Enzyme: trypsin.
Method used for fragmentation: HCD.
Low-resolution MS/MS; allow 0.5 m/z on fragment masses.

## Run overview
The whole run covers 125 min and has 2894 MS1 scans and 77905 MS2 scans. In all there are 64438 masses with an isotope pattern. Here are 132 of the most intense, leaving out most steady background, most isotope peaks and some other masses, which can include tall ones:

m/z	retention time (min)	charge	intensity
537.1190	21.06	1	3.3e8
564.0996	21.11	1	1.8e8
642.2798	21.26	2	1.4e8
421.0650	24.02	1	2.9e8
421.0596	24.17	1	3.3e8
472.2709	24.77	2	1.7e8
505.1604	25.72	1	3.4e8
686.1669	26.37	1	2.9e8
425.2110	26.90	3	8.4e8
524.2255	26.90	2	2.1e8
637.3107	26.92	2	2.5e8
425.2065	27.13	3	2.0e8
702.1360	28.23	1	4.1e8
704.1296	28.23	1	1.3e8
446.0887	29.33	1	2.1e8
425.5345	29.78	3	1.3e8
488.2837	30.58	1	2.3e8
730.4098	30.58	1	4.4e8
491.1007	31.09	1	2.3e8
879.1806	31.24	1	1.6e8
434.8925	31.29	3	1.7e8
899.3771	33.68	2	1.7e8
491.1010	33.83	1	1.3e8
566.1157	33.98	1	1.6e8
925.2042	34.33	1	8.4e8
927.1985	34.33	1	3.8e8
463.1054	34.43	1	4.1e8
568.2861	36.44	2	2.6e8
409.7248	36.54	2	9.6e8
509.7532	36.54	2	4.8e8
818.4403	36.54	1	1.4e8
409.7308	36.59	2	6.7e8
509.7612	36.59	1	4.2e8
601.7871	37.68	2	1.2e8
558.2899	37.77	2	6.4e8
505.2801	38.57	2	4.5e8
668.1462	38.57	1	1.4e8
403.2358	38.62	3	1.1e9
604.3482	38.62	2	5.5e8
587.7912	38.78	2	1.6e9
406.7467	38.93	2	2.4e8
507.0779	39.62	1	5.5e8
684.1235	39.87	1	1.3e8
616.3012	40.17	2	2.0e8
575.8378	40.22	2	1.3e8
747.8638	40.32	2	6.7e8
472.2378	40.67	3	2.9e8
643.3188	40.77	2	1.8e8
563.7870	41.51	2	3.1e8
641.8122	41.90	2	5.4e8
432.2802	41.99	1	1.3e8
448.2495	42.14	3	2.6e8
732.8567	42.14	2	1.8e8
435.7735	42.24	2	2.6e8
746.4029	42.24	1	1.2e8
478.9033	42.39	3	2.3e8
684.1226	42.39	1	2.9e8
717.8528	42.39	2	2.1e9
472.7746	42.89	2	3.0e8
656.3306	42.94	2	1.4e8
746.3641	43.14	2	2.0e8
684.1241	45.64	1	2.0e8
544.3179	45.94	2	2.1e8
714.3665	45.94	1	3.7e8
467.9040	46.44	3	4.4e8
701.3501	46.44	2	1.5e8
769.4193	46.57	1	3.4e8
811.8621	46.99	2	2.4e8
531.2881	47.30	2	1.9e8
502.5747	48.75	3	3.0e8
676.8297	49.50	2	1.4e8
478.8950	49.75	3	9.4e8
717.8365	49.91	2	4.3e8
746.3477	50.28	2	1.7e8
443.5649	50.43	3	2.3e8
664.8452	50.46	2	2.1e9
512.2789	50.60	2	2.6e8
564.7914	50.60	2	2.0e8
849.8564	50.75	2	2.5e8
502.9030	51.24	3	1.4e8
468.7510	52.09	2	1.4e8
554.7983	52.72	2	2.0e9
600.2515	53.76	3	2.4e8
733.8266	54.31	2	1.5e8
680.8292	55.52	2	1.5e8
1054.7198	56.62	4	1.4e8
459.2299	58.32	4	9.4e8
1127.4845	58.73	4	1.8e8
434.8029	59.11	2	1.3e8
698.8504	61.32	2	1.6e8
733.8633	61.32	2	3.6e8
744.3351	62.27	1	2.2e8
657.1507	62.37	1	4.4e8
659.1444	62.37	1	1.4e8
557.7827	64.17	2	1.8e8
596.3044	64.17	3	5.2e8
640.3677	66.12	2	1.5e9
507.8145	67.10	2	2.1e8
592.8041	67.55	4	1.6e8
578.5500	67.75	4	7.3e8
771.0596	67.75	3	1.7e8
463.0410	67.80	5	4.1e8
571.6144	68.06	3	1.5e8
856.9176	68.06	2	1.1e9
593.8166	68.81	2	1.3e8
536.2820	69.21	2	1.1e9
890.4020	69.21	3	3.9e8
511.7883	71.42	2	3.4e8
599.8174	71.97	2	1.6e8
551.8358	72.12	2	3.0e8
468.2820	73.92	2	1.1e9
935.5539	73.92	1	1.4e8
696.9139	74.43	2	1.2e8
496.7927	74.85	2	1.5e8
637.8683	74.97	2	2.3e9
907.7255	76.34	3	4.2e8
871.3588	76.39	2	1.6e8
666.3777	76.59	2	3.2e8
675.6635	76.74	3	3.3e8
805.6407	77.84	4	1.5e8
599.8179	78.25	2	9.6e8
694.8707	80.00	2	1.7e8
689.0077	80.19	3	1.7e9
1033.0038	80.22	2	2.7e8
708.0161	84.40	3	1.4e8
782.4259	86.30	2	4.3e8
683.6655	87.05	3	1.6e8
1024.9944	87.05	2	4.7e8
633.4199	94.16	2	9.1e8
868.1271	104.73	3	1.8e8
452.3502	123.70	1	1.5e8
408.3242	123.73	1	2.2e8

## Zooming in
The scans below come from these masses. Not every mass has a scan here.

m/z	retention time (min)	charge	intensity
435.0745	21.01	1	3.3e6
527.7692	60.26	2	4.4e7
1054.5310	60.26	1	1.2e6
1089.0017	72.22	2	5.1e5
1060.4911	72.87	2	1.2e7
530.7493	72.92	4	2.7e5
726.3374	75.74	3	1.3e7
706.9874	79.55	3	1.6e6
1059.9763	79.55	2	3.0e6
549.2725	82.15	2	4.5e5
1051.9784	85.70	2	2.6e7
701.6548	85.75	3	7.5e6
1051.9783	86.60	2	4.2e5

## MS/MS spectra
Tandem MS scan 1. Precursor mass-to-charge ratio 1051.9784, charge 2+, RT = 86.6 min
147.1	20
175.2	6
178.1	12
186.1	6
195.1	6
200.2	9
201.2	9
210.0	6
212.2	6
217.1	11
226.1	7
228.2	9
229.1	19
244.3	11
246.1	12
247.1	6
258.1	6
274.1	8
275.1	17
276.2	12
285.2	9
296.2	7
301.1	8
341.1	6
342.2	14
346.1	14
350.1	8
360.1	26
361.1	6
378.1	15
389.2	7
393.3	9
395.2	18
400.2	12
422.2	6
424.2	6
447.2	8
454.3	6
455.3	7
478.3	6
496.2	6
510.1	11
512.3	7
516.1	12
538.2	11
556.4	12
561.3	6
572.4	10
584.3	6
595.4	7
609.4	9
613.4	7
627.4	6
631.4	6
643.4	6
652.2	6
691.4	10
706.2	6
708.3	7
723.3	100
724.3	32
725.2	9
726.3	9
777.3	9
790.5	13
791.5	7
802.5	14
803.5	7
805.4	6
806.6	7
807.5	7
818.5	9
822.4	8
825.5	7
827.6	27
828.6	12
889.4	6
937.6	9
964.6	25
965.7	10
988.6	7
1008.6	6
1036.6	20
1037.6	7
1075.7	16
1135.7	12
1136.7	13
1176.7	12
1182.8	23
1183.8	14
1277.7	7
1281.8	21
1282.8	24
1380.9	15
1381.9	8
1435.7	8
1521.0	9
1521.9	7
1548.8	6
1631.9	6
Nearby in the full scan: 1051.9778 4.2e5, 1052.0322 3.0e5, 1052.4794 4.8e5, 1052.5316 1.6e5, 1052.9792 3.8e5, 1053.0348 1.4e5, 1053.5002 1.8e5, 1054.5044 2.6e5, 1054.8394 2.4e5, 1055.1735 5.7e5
First choice: C[Carbamidomethyl]SFC[Carbamidomethyl]N[Ammonia-loss]AVVMSHGTLYFVK - outside chance
Ion assignments: y1 +K at 147.1, y2 +V at 246.1, y3 +F at 393.3, y4 +Y at 556.4, y7 +GTL at 827.6, y8 +H at 964.6, y10 +MS at 1182.8, y11 +V at 1281.8, y12 +V at 1380.9, y14 +N[Ammonia-loss]A at 1548.8, b3 +C[Carbamidomethyl]SF at 395.2, b5 +C[Carbamidomethyl]N[Ammonia-loss] at 652.2, b6 +A at 723.3, b7 +V at 822.4, y2-H2O at 228.2, b6-NH3 at 706.2, b7-NH3 at 805.4, b6 iso1 at 724.3, y7 iso1 at 828.6, y8 iso1 at 965.7, y10 iso1 at 1183.8, y12 iso1 at 1381.9

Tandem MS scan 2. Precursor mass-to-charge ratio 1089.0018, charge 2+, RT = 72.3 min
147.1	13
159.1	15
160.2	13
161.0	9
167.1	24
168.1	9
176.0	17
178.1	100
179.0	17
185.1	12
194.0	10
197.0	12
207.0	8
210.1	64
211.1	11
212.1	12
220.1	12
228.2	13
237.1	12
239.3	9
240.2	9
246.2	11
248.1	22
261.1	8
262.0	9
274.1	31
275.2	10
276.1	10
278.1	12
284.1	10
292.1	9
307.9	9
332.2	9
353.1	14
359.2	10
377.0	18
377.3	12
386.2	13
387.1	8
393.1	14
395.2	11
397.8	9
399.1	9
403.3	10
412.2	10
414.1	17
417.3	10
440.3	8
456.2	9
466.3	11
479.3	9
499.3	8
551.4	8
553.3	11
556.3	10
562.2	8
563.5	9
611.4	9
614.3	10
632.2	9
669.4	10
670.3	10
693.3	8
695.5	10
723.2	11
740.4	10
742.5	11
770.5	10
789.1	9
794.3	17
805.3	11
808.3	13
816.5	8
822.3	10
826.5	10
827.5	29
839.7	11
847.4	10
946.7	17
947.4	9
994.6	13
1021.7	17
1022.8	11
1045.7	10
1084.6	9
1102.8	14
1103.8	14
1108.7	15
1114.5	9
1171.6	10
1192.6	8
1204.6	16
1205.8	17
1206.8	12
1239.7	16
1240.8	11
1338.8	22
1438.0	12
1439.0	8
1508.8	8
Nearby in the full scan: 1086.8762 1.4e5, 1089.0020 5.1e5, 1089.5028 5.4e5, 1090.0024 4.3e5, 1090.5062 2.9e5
First choice: C[Carbamidomethyl]SFC[Carbamidomethyl]NAVVMSH[Carbamidomethyl]GTLYFVK - probable
Ion assignments: y1 +K at 147.1, y2 +V at 246.2, y4 +YF at 556.3, y6 +TL at 770.5, y7 +G at 827.5, y8 +H[Carbamidomethyl] at 1021.7, y9 +S at 1108.7, y10 +M at 1239.7, y11 +V at 1338.8, y12 +V at 1438.0, b2 +C[Carbamidomethyl]S at 248.1, b3 +F at 395.2, b6 +C[Carbamidomethyl]NA at 740.4, b6-NH3 at 723.2, b7-NH3 at 822.3, a2 at 220.1, y5 or b5 at 669.4, y13 or b13 at 1508.8, y8 iso1 at 1022.8, y10 iso1 at 1240.8, y12 iso1 at 1439.0

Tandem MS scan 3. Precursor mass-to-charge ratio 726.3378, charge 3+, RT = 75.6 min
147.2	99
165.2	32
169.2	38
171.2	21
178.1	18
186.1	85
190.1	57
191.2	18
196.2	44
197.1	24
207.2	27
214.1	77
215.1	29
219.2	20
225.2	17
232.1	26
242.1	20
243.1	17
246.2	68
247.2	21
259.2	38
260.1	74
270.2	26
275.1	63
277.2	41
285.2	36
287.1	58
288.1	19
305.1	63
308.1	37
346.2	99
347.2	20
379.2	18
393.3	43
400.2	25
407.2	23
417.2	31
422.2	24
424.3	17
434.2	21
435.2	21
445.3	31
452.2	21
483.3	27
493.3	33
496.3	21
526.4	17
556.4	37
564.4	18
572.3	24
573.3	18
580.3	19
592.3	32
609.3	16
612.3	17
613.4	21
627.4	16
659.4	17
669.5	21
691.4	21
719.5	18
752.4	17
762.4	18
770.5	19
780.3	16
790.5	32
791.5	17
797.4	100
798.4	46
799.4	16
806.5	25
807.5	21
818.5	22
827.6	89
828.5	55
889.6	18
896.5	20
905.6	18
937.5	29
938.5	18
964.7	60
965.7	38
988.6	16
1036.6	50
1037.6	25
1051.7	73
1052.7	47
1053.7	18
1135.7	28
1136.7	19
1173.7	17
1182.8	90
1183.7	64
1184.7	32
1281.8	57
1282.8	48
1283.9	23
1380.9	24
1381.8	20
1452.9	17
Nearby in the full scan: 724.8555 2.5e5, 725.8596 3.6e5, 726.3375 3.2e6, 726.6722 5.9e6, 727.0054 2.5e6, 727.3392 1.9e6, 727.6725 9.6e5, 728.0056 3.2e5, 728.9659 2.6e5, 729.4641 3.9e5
The same neutral mass as scan 2, at another charge, but 3 min later. A modification may sit on another residue here, which would move the fragments between the two sites. The peaks in common include that scan's y1, y2, y4, y6 and y7.
First choice: [Carbamidomethyl]-C[Carbamidomethyl]SFC[Carbamidomethyl]NAVVMSHGTLYFVK - favoured
Ion assignments: y1 +K at 147.2, y2 +V at 246.2, y3 +F at 393.3, y4 +Y at 556.4, y5 +L at 669.5, y6 +T at 770.5, y7 +G at 827.6, y8 +H at 964.7, y9 +S at 1051.7, y9^2+ at 526.4, y10 +M at 1182.8, y11 +V at 1281.8, y12 +V at 1380.9, b2 +[Carbamidomethyl]-C[Carbamidomethyl]S at 305.1, b3 +F at 452.2, b4 +C[Carbamidomethyl] at 612.3, b6 +NA at 797.4, b7 +V at 896.5, b3-H2O at 434.2, b6-NH3 at 780.3, a1 at 190.1, a2 at 277.2, a3 at 424.3, b6 iso1 at 798.4, y7 iso1 at 828.5, y8 iso1 at 965.7, y9 iso1 at 1052.7, y10 iso1 at 1183.7, y11 iso1 at 1282.8, y12 iso1 at 1381.8

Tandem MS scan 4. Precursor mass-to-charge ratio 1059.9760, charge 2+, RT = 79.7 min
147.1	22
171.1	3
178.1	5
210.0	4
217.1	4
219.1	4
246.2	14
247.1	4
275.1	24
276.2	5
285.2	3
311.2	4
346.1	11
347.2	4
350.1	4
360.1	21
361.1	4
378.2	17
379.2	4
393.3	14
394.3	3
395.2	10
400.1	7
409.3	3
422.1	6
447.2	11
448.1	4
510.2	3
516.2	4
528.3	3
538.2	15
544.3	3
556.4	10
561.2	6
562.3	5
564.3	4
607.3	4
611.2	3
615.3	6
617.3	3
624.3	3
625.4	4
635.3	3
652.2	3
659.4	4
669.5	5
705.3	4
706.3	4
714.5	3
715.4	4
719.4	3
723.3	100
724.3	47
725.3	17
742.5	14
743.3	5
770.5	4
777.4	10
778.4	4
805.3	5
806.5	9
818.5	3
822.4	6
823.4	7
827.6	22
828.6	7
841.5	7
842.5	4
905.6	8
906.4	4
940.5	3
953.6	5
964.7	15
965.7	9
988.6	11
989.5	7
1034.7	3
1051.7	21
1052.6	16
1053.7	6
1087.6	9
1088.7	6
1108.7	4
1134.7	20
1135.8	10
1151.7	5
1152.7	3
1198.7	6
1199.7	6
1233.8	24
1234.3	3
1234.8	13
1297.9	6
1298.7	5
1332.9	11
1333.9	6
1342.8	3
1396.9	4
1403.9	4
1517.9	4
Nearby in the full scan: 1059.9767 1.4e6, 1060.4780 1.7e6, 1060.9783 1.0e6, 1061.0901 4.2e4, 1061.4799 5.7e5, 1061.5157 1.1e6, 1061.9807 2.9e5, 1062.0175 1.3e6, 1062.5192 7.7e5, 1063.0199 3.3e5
Relative to scan 2, this peptide measures about 58.05 Da lighter. Shared peaks include that scan's y1, y2, y4, y6 and y7.
First choice: C[Pyro-carbamidomethyl]SFC[Carbamidomethyl]NAVVM[Oxidation]SHGTLYFVK - probable
Ion assignments: y1 +K at 147.1, y2 +V at 246.2, y3 +F at 393.3, y4 +Y at 556.4, y5 +L at 669.5, y6 +T at 770.5, y7 +G at 827.6, y8 +H at 964.7, y10 +M[Oxidation]S at 1198.7, y12 +VV at 1396.9, y17^2+ at 988.6, b3 +C[Pyro-carbamidomethyl]SF at 378.2, b4 +C[Carbamidomethyl] at 538.2, b5 +N at 652.2, b6 +A at 723.3, b7 +V at 822.4, y9-NH3 at 1034.7, b3-H2O at 360.1, b5-NH3 at 635.3, b6-H2O at 705.3, b6-NH3 at 706.3, b7-NH3 at 805.3, a3 at 350.1, a4 at 510.2, a5 at 624.3, b3-H2O iso1 at 361.1, b3 iso1 at 379.2, y3 iso1 at 394.3, b6 iso1 at 724.3, y7 iso1 at 828.6, y8 iso1 at 965.7

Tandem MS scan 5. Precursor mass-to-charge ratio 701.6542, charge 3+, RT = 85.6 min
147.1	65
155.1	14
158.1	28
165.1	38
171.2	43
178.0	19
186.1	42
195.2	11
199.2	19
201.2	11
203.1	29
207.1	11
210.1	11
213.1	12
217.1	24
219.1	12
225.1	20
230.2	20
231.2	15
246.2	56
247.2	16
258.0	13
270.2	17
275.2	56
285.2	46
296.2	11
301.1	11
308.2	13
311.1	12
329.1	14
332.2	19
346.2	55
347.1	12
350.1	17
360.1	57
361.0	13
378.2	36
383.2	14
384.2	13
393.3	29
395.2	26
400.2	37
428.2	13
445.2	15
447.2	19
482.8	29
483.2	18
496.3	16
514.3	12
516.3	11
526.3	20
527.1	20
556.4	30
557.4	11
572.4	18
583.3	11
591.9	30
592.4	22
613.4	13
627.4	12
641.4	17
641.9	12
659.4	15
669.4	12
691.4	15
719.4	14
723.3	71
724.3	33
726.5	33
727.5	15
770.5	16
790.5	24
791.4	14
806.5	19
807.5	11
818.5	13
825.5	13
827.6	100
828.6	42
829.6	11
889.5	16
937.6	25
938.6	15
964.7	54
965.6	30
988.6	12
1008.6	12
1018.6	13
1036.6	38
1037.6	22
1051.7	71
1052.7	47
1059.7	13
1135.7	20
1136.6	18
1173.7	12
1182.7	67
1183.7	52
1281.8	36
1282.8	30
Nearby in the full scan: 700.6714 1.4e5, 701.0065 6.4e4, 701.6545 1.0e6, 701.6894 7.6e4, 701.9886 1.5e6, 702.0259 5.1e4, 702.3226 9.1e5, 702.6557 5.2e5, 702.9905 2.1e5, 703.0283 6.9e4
Compared with scan 4, this peptide measures about 16.00 Da lighter. The peaks in common include that scan's y1, y2, y3, y4, y5, y6, y7 and y8. Shifted by that mass: scan 4's y10 to 1182.7.
First choice: C[Pyro-carbamidomethyl]SFC[Carbamidomethyl]NAVVMSHGTLYFVK - favoured
Ion assignments: y1 +K at 147.1, y2 +V at 246.2, y3 +F at 393.3, y4 +Y at 556.4, y5 +L at 669.4, y6 +T at 770.5, y7 +G at 827.6, y8 +H at 964.7, y9 +S at 1051.7, y9^2+ at 526.3, y10 +M at 1182.7, y10^2+ at 591.9, y10^3+ at 395.2, y11 +V at 1281.8, y11^2+ at 641.4, y13^2+ +AV at 726.5, b3 +C[Pyro-carbamidomethyl]SF at 378.2, b6 +C[Carbamidomethyl]NA at 723.3, b2-H2O at 213.1, a2 at 203.1, a3 at 350.1, y4 iso1 at 557.4, b6 iso1 at 724.3, y7 iso1 at 828.6, y8 iso1 at 965.6, y9 iso1 at 1052.7, y10 iso1 at 1183.7, y11 iso1 at 1282.8

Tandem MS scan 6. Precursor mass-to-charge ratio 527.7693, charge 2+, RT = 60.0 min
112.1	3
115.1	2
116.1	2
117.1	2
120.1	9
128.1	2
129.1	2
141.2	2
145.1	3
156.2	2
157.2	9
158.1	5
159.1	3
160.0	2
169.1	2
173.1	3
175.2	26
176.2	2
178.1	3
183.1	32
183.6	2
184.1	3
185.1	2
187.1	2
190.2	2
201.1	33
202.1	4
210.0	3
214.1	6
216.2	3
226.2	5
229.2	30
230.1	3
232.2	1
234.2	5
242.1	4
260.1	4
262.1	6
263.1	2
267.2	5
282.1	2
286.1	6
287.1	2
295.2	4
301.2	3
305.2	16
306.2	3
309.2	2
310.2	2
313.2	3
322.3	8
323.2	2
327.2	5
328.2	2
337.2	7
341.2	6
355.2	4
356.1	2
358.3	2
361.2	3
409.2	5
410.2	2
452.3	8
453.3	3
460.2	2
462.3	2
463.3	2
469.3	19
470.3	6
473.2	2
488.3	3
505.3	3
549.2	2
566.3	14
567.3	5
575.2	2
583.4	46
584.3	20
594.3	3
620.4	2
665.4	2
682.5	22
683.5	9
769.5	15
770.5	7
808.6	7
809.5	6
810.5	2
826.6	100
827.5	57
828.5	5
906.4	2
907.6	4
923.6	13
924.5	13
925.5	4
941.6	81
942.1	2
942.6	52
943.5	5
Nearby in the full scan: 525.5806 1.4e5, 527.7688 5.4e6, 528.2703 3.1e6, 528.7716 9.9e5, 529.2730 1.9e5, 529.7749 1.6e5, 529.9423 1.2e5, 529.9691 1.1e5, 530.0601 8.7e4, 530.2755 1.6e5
First choice: LDGSVNFFR - secure
Ion assignments: y1 +R at 175.2, y2 +F at 322.3, y3 +F at 469.3, y4 +N at 583.4, y5 +V at 682.5, y6 +S at 769.5, y7 +G at 826.6, y8 +D at 941.6, b2 +LD at 229.2, b3 +G at 286.1, y1-H2O at 157.2, y2-NH3 at 305.2, y3-NH3 at 452.3, y4-NH3 at 566.3, y5-NH3 at 665.4, y7-H2O at 808.6, y8-H2O at 923.6, b4-H2O at 355.2, a2 at 201.1, Imm-F at 120.1, y3-NH3 iso1 at 453.3, y3 iso1 at 470.3, y4-NH3 iso1 at 567.3, y4 iso1 at 584.3, y5 iso1 at 683.5, y6 iso1 at 770.5, y7 iso1 at 827.5

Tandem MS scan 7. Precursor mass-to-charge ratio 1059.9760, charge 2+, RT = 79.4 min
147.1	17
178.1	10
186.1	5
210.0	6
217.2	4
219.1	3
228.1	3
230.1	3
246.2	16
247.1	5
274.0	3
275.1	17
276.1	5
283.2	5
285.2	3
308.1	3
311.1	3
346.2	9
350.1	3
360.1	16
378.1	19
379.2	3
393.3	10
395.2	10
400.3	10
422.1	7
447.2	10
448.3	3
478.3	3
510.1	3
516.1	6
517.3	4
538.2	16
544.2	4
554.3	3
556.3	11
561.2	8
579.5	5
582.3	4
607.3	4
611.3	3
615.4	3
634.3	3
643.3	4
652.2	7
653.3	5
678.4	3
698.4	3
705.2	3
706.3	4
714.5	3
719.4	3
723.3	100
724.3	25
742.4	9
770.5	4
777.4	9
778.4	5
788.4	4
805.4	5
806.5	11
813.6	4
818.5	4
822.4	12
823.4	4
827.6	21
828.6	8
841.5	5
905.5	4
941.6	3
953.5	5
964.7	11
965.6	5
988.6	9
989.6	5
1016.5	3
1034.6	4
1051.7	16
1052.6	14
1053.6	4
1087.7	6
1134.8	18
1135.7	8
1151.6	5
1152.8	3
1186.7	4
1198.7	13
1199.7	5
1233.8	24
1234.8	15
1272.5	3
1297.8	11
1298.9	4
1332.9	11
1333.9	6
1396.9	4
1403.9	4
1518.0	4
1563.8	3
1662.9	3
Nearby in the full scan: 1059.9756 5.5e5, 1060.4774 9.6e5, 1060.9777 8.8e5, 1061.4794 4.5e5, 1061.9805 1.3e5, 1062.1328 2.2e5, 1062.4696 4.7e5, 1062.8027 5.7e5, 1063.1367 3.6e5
The same precursor as scan 4 and at about the same time. Recurring here: that scan's y3, y4, y6, y7, y8, y10, y12 and y17^2+.
First choice: C[Pyro-carbamidomethyl]SFC[Carbamidomethyl]NAVVM[Oxidation]SHGTLYFVK - probable
Ion assignments: y1 +K at 147.1, y2 +V at 246.2, y3 +F at 393.3, y4 +Y at 556.3, y6 +TL at 770.5, y7 +G at 827.6, y8 +H at 964.7, y9 +S at 1051.7, y10 +M[Oxidation] at 1198.7, y11 +V at 1297.8, y12 +V at 1396.9, y17^2+ at 988.6, b3 +C[Pyro-carbamidomethyl]SF at 378.1, b4 +C[Carbamidomethyl] at 538.2, b5 +N at 652.2, b6 +A at 723.3, b7 +V at 822.4, b14 at 1563.8, y9-NH3 at 1034.6, b3-H2O at 360.1, b5-H2O at 634.3, b6-H2O at 705.2, b6-NH3 at 706.3, b7-NH3 at 805.4, b3 iso1 at 379.2, b6 iso1 at 724.3, b7 iso1 at 823.4, y7 iso1 at 828.6, y8 iso1 at 965.6, y10 iso1 at 1199.7, y11 iso1 at 1298.9

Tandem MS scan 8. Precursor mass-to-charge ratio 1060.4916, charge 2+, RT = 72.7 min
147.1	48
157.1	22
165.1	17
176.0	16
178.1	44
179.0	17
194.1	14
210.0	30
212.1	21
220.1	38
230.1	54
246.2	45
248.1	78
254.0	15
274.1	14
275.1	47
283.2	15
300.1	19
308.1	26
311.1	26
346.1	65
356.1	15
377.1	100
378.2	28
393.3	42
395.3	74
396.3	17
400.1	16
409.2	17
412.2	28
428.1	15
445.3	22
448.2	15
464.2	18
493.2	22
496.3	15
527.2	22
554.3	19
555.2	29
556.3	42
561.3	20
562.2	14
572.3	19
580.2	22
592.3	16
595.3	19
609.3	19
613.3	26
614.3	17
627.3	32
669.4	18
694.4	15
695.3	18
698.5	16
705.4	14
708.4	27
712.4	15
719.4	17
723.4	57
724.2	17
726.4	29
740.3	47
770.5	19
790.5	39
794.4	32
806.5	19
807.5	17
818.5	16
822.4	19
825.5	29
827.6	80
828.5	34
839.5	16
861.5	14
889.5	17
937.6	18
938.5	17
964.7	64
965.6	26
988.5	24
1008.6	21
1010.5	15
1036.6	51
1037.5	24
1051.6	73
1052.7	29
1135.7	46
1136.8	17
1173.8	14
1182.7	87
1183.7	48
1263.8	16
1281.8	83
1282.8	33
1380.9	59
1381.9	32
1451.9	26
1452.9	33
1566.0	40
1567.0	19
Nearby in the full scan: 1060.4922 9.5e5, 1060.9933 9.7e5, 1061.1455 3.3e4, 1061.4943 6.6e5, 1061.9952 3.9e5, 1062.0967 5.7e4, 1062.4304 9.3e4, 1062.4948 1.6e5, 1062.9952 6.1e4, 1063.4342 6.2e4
Relative to scan 2, the neutral mass is about 57.02 Da lighter. Shared peaks include scan 2's b2, b3, b6, y1, y2, y4, y6 and y7. Shifted by that mass: scan 2's y8 to 964.7, y10 to 1182.7, y11 to 1281.8, y12 to 1380.9.
First choice: C[Carbamidomethyl]SFC[Carbamidomethyl]NAVVMSHGTLYFVK - secure
Ion assignments: y1 +K at 147.1, y2 +V at 246.2, y3 +F at 393.3, y4 +Y at 556.3, y6 +TL at 770.5, y7 +G at 827.6, y8 +H at 964.7, y10 +MS at 1182.7, y11 +V at 1281.8, y12 +V at 1380.9, y13 +A at 1451.9, y14 +N at 1566.0, b2 +C[Carbamidomethyl]S at 248.1, b3 +F at 395.3, b4 +C[Carbamidomethyl] at 555.2, b6 +NA at 740.3, b7 +V at 839.5, b8 +V at 938.5, b2-H2O at 230.1, b3-H2O at 377.1, b6-NH3 at 723.4, b7-NH3 at 822.4, a2 at 220.1, a4 at 527.2, a6 at 712.4, b5 or y5 at 669.4, b13^2+ or y13^2+ at 726.4, b3-H2O iso1 at 378.2, b3 iso1 at 396.3, b6-NH3 iso1 at 724.2, y7 iso1 at 828.5, y8 iso1 at 965.6, y10 iso1 at 1183.7, y11 iso1 at 1282.8, y12 iso1 at 1381.9, y14 iso1 at 1567.0

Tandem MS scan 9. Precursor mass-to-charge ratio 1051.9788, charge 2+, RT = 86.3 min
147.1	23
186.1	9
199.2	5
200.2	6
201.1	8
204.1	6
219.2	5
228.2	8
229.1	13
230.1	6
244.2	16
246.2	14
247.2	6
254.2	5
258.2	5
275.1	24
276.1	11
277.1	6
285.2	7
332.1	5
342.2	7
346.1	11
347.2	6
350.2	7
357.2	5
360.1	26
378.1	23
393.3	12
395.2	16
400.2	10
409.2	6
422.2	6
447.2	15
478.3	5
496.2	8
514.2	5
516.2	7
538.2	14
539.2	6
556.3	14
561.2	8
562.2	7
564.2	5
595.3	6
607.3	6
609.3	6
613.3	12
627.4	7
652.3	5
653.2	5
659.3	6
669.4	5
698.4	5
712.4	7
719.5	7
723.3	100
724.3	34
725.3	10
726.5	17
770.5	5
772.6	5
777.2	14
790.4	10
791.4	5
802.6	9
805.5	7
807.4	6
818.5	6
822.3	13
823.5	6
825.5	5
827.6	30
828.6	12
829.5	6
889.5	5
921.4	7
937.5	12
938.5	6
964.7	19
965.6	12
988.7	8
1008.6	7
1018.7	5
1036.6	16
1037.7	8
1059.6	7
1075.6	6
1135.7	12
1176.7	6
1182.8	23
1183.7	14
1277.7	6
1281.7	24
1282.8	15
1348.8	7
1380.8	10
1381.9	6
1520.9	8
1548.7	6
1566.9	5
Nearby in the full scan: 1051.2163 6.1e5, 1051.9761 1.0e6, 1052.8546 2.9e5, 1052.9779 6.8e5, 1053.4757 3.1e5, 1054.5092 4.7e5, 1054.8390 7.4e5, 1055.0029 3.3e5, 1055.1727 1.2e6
Relative to scan 4, the neutral mass is about 15.99 Da lighter. Shared peaks include scan 4's y1, y2, y3, y4, y5, y6, y7 and y8. Moved by the same mass: that scan's y10 to 1182.8, y12 to 1380.8.
First choice: C[Pyro-carbamidomethyl]SFC[Carbamidomethyl]NAVVMSHGTLYFVK - favoured
Ion assignments: y1 +K at 147.1, y2 +V at 246.2, y3 +F at 393.3, y4 +Y at 556.3, y5 +L at 669.4, y6 +T at 770.5, y7 +G at 827.6, y8 +H at 964.7, y10 +MS at 1182.8, y11 +V at 1281.7, y12 +V at 1380.8, y13^2+ +A at 726.5, b3 +C[Pyro-carbamidomethyl]SF at 378.1, b4 +C[Carbamidomethyl] at 538.2, b5 +N at 652.3, b6 +A at 723.3, b7 +V at 822.3, b8 +V at 921.4, y2-H2O at 228.2, y2-NH3 at 229.1, b3-H2O at 360.1, a3 at 350.2, b4 iso1 at 539.2, b6 iso1 at 724.3, b7 iso1 at 823.5, y7 iso1 at 828.6, y8 iso1 at 965.6, y10 iso1 at 1183.7, y11 iso1 at 1282.8, y12 iso1 at 1381.9

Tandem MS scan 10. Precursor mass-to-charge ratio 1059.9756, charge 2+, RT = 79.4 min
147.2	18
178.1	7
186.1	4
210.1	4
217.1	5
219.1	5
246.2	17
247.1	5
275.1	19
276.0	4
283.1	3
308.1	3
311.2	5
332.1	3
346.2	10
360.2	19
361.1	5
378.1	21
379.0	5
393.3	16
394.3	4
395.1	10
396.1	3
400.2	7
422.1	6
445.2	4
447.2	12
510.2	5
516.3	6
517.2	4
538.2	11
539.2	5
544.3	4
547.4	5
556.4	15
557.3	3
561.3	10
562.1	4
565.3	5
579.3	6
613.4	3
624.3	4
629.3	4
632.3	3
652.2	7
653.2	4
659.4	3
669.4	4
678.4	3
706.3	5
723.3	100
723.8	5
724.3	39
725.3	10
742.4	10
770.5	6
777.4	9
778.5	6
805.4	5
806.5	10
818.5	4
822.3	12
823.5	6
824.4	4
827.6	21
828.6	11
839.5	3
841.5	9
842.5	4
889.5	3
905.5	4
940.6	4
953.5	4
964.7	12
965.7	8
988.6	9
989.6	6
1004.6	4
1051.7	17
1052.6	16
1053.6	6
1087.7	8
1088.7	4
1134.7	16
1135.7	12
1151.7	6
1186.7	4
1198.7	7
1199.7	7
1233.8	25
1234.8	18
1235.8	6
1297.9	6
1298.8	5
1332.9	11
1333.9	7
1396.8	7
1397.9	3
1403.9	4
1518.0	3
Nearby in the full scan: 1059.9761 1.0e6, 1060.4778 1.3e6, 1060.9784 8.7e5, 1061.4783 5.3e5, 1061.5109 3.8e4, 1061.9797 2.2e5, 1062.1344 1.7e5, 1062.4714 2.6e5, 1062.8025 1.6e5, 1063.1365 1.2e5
First choice: no confident match

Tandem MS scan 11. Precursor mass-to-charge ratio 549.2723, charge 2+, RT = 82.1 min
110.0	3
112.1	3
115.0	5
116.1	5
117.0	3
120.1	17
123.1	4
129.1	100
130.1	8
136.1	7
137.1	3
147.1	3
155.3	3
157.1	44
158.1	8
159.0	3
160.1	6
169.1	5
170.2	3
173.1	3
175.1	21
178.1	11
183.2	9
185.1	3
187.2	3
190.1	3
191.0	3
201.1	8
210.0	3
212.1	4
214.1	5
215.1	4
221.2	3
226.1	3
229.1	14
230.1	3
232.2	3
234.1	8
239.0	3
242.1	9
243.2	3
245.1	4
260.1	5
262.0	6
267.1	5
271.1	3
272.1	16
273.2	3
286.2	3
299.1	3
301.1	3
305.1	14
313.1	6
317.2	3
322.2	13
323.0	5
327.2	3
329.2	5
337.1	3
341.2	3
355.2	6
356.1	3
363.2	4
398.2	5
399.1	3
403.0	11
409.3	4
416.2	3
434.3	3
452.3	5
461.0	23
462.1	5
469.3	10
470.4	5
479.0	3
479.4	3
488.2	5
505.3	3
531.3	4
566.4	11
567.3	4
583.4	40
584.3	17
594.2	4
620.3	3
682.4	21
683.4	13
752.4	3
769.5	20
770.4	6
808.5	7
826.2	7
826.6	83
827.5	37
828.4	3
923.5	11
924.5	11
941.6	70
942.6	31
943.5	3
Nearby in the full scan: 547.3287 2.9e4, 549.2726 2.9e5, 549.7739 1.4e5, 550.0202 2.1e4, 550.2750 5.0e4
Against scan 6, the neutral mass is about 43.01 Da heavier. Recurring here: that scan's y1, y2, y3, y4, y5, y6, y7 and y8. Shifted by that mass: that scan's b2 to 272.1, b3 to 329.2.
First choice: [Carbamyl]-LDGSVNFFR - probable
Ion assignments: y1 +R at 175.1, y2 +F at 322.2, y3 +F at 469.3, y4 +N at 583.4, y5 +V at 682.4, y6 +S at 769.5, y7 +G at 826.6, y8 +D at 941.6, b1 +[Carbamyl]-L at 157.1, b2 +D at 272.1, b3 +G at 329.2, b4 +S at 416.2, b8 at 923.5, y3-NH3 at 452.3, y4-NH3 at 566.4, y6-NH3 at 752.4, y7-H2O at 808.5, b4-H2O at 398.2, a1 at 129.1, a3 at 301.1, Imm-F at 120.1, y4-NH3 iso1 at 567.3, y4 iso1 at 584.3, y6 iso1 at 770.4, y7 iso1 at 827.5, y8 iso1 at 942.6

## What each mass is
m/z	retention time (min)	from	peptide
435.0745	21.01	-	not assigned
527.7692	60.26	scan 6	LDGSVNFFR
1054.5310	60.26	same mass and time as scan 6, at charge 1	LDGSVNFFR
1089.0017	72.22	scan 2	C[Carbamidomethyl]SFC[Carbamidomethyl]NAVVMSH[Carbamidomethyl]GTLYFVK
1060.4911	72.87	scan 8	C[Carbamidomethyl]SFC[Carbamidomethyl]NAVVMSHGTLYFVK
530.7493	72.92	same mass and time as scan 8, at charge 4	C[Carbamidomethyl]SFC[Carbamidomethyl]NAVVMSHGTLYFVK
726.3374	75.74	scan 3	[Carbamidomethyl]-C[Carbamidomethyl]SFC[Carbamidomethyl]NAVVMSHGTLYFVK (uncertain)
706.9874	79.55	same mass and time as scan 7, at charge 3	C[Pyro-carbamidomethyl]SFC[Carbamidomethyl]NAVVM[Oxidation]SHGTLYFVK
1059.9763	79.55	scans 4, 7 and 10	C[Pyro-carbamidomethyl]SFC[Carbamidomethyl]NAVVM[Oxidation]SHGTLYFVK
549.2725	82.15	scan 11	[Carbamyl]-LDGSVNFFR
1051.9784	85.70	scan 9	C[Pyro-carbamidomethyl]SFC[Carbamidomethyl]NAVVMSHGTLYFVK (uncertain)
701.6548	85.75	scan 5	C[Pyro-carbamidomethyl]SFC[Carbamidomethyl]NAVVMSHGTLYFVK (uncertain)
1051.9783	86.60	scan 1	C[Carbamidomethyl]SFC[Carbamidomethyl]N[Ammonia-loss]AVVMSHGTLYFVK (only a guess)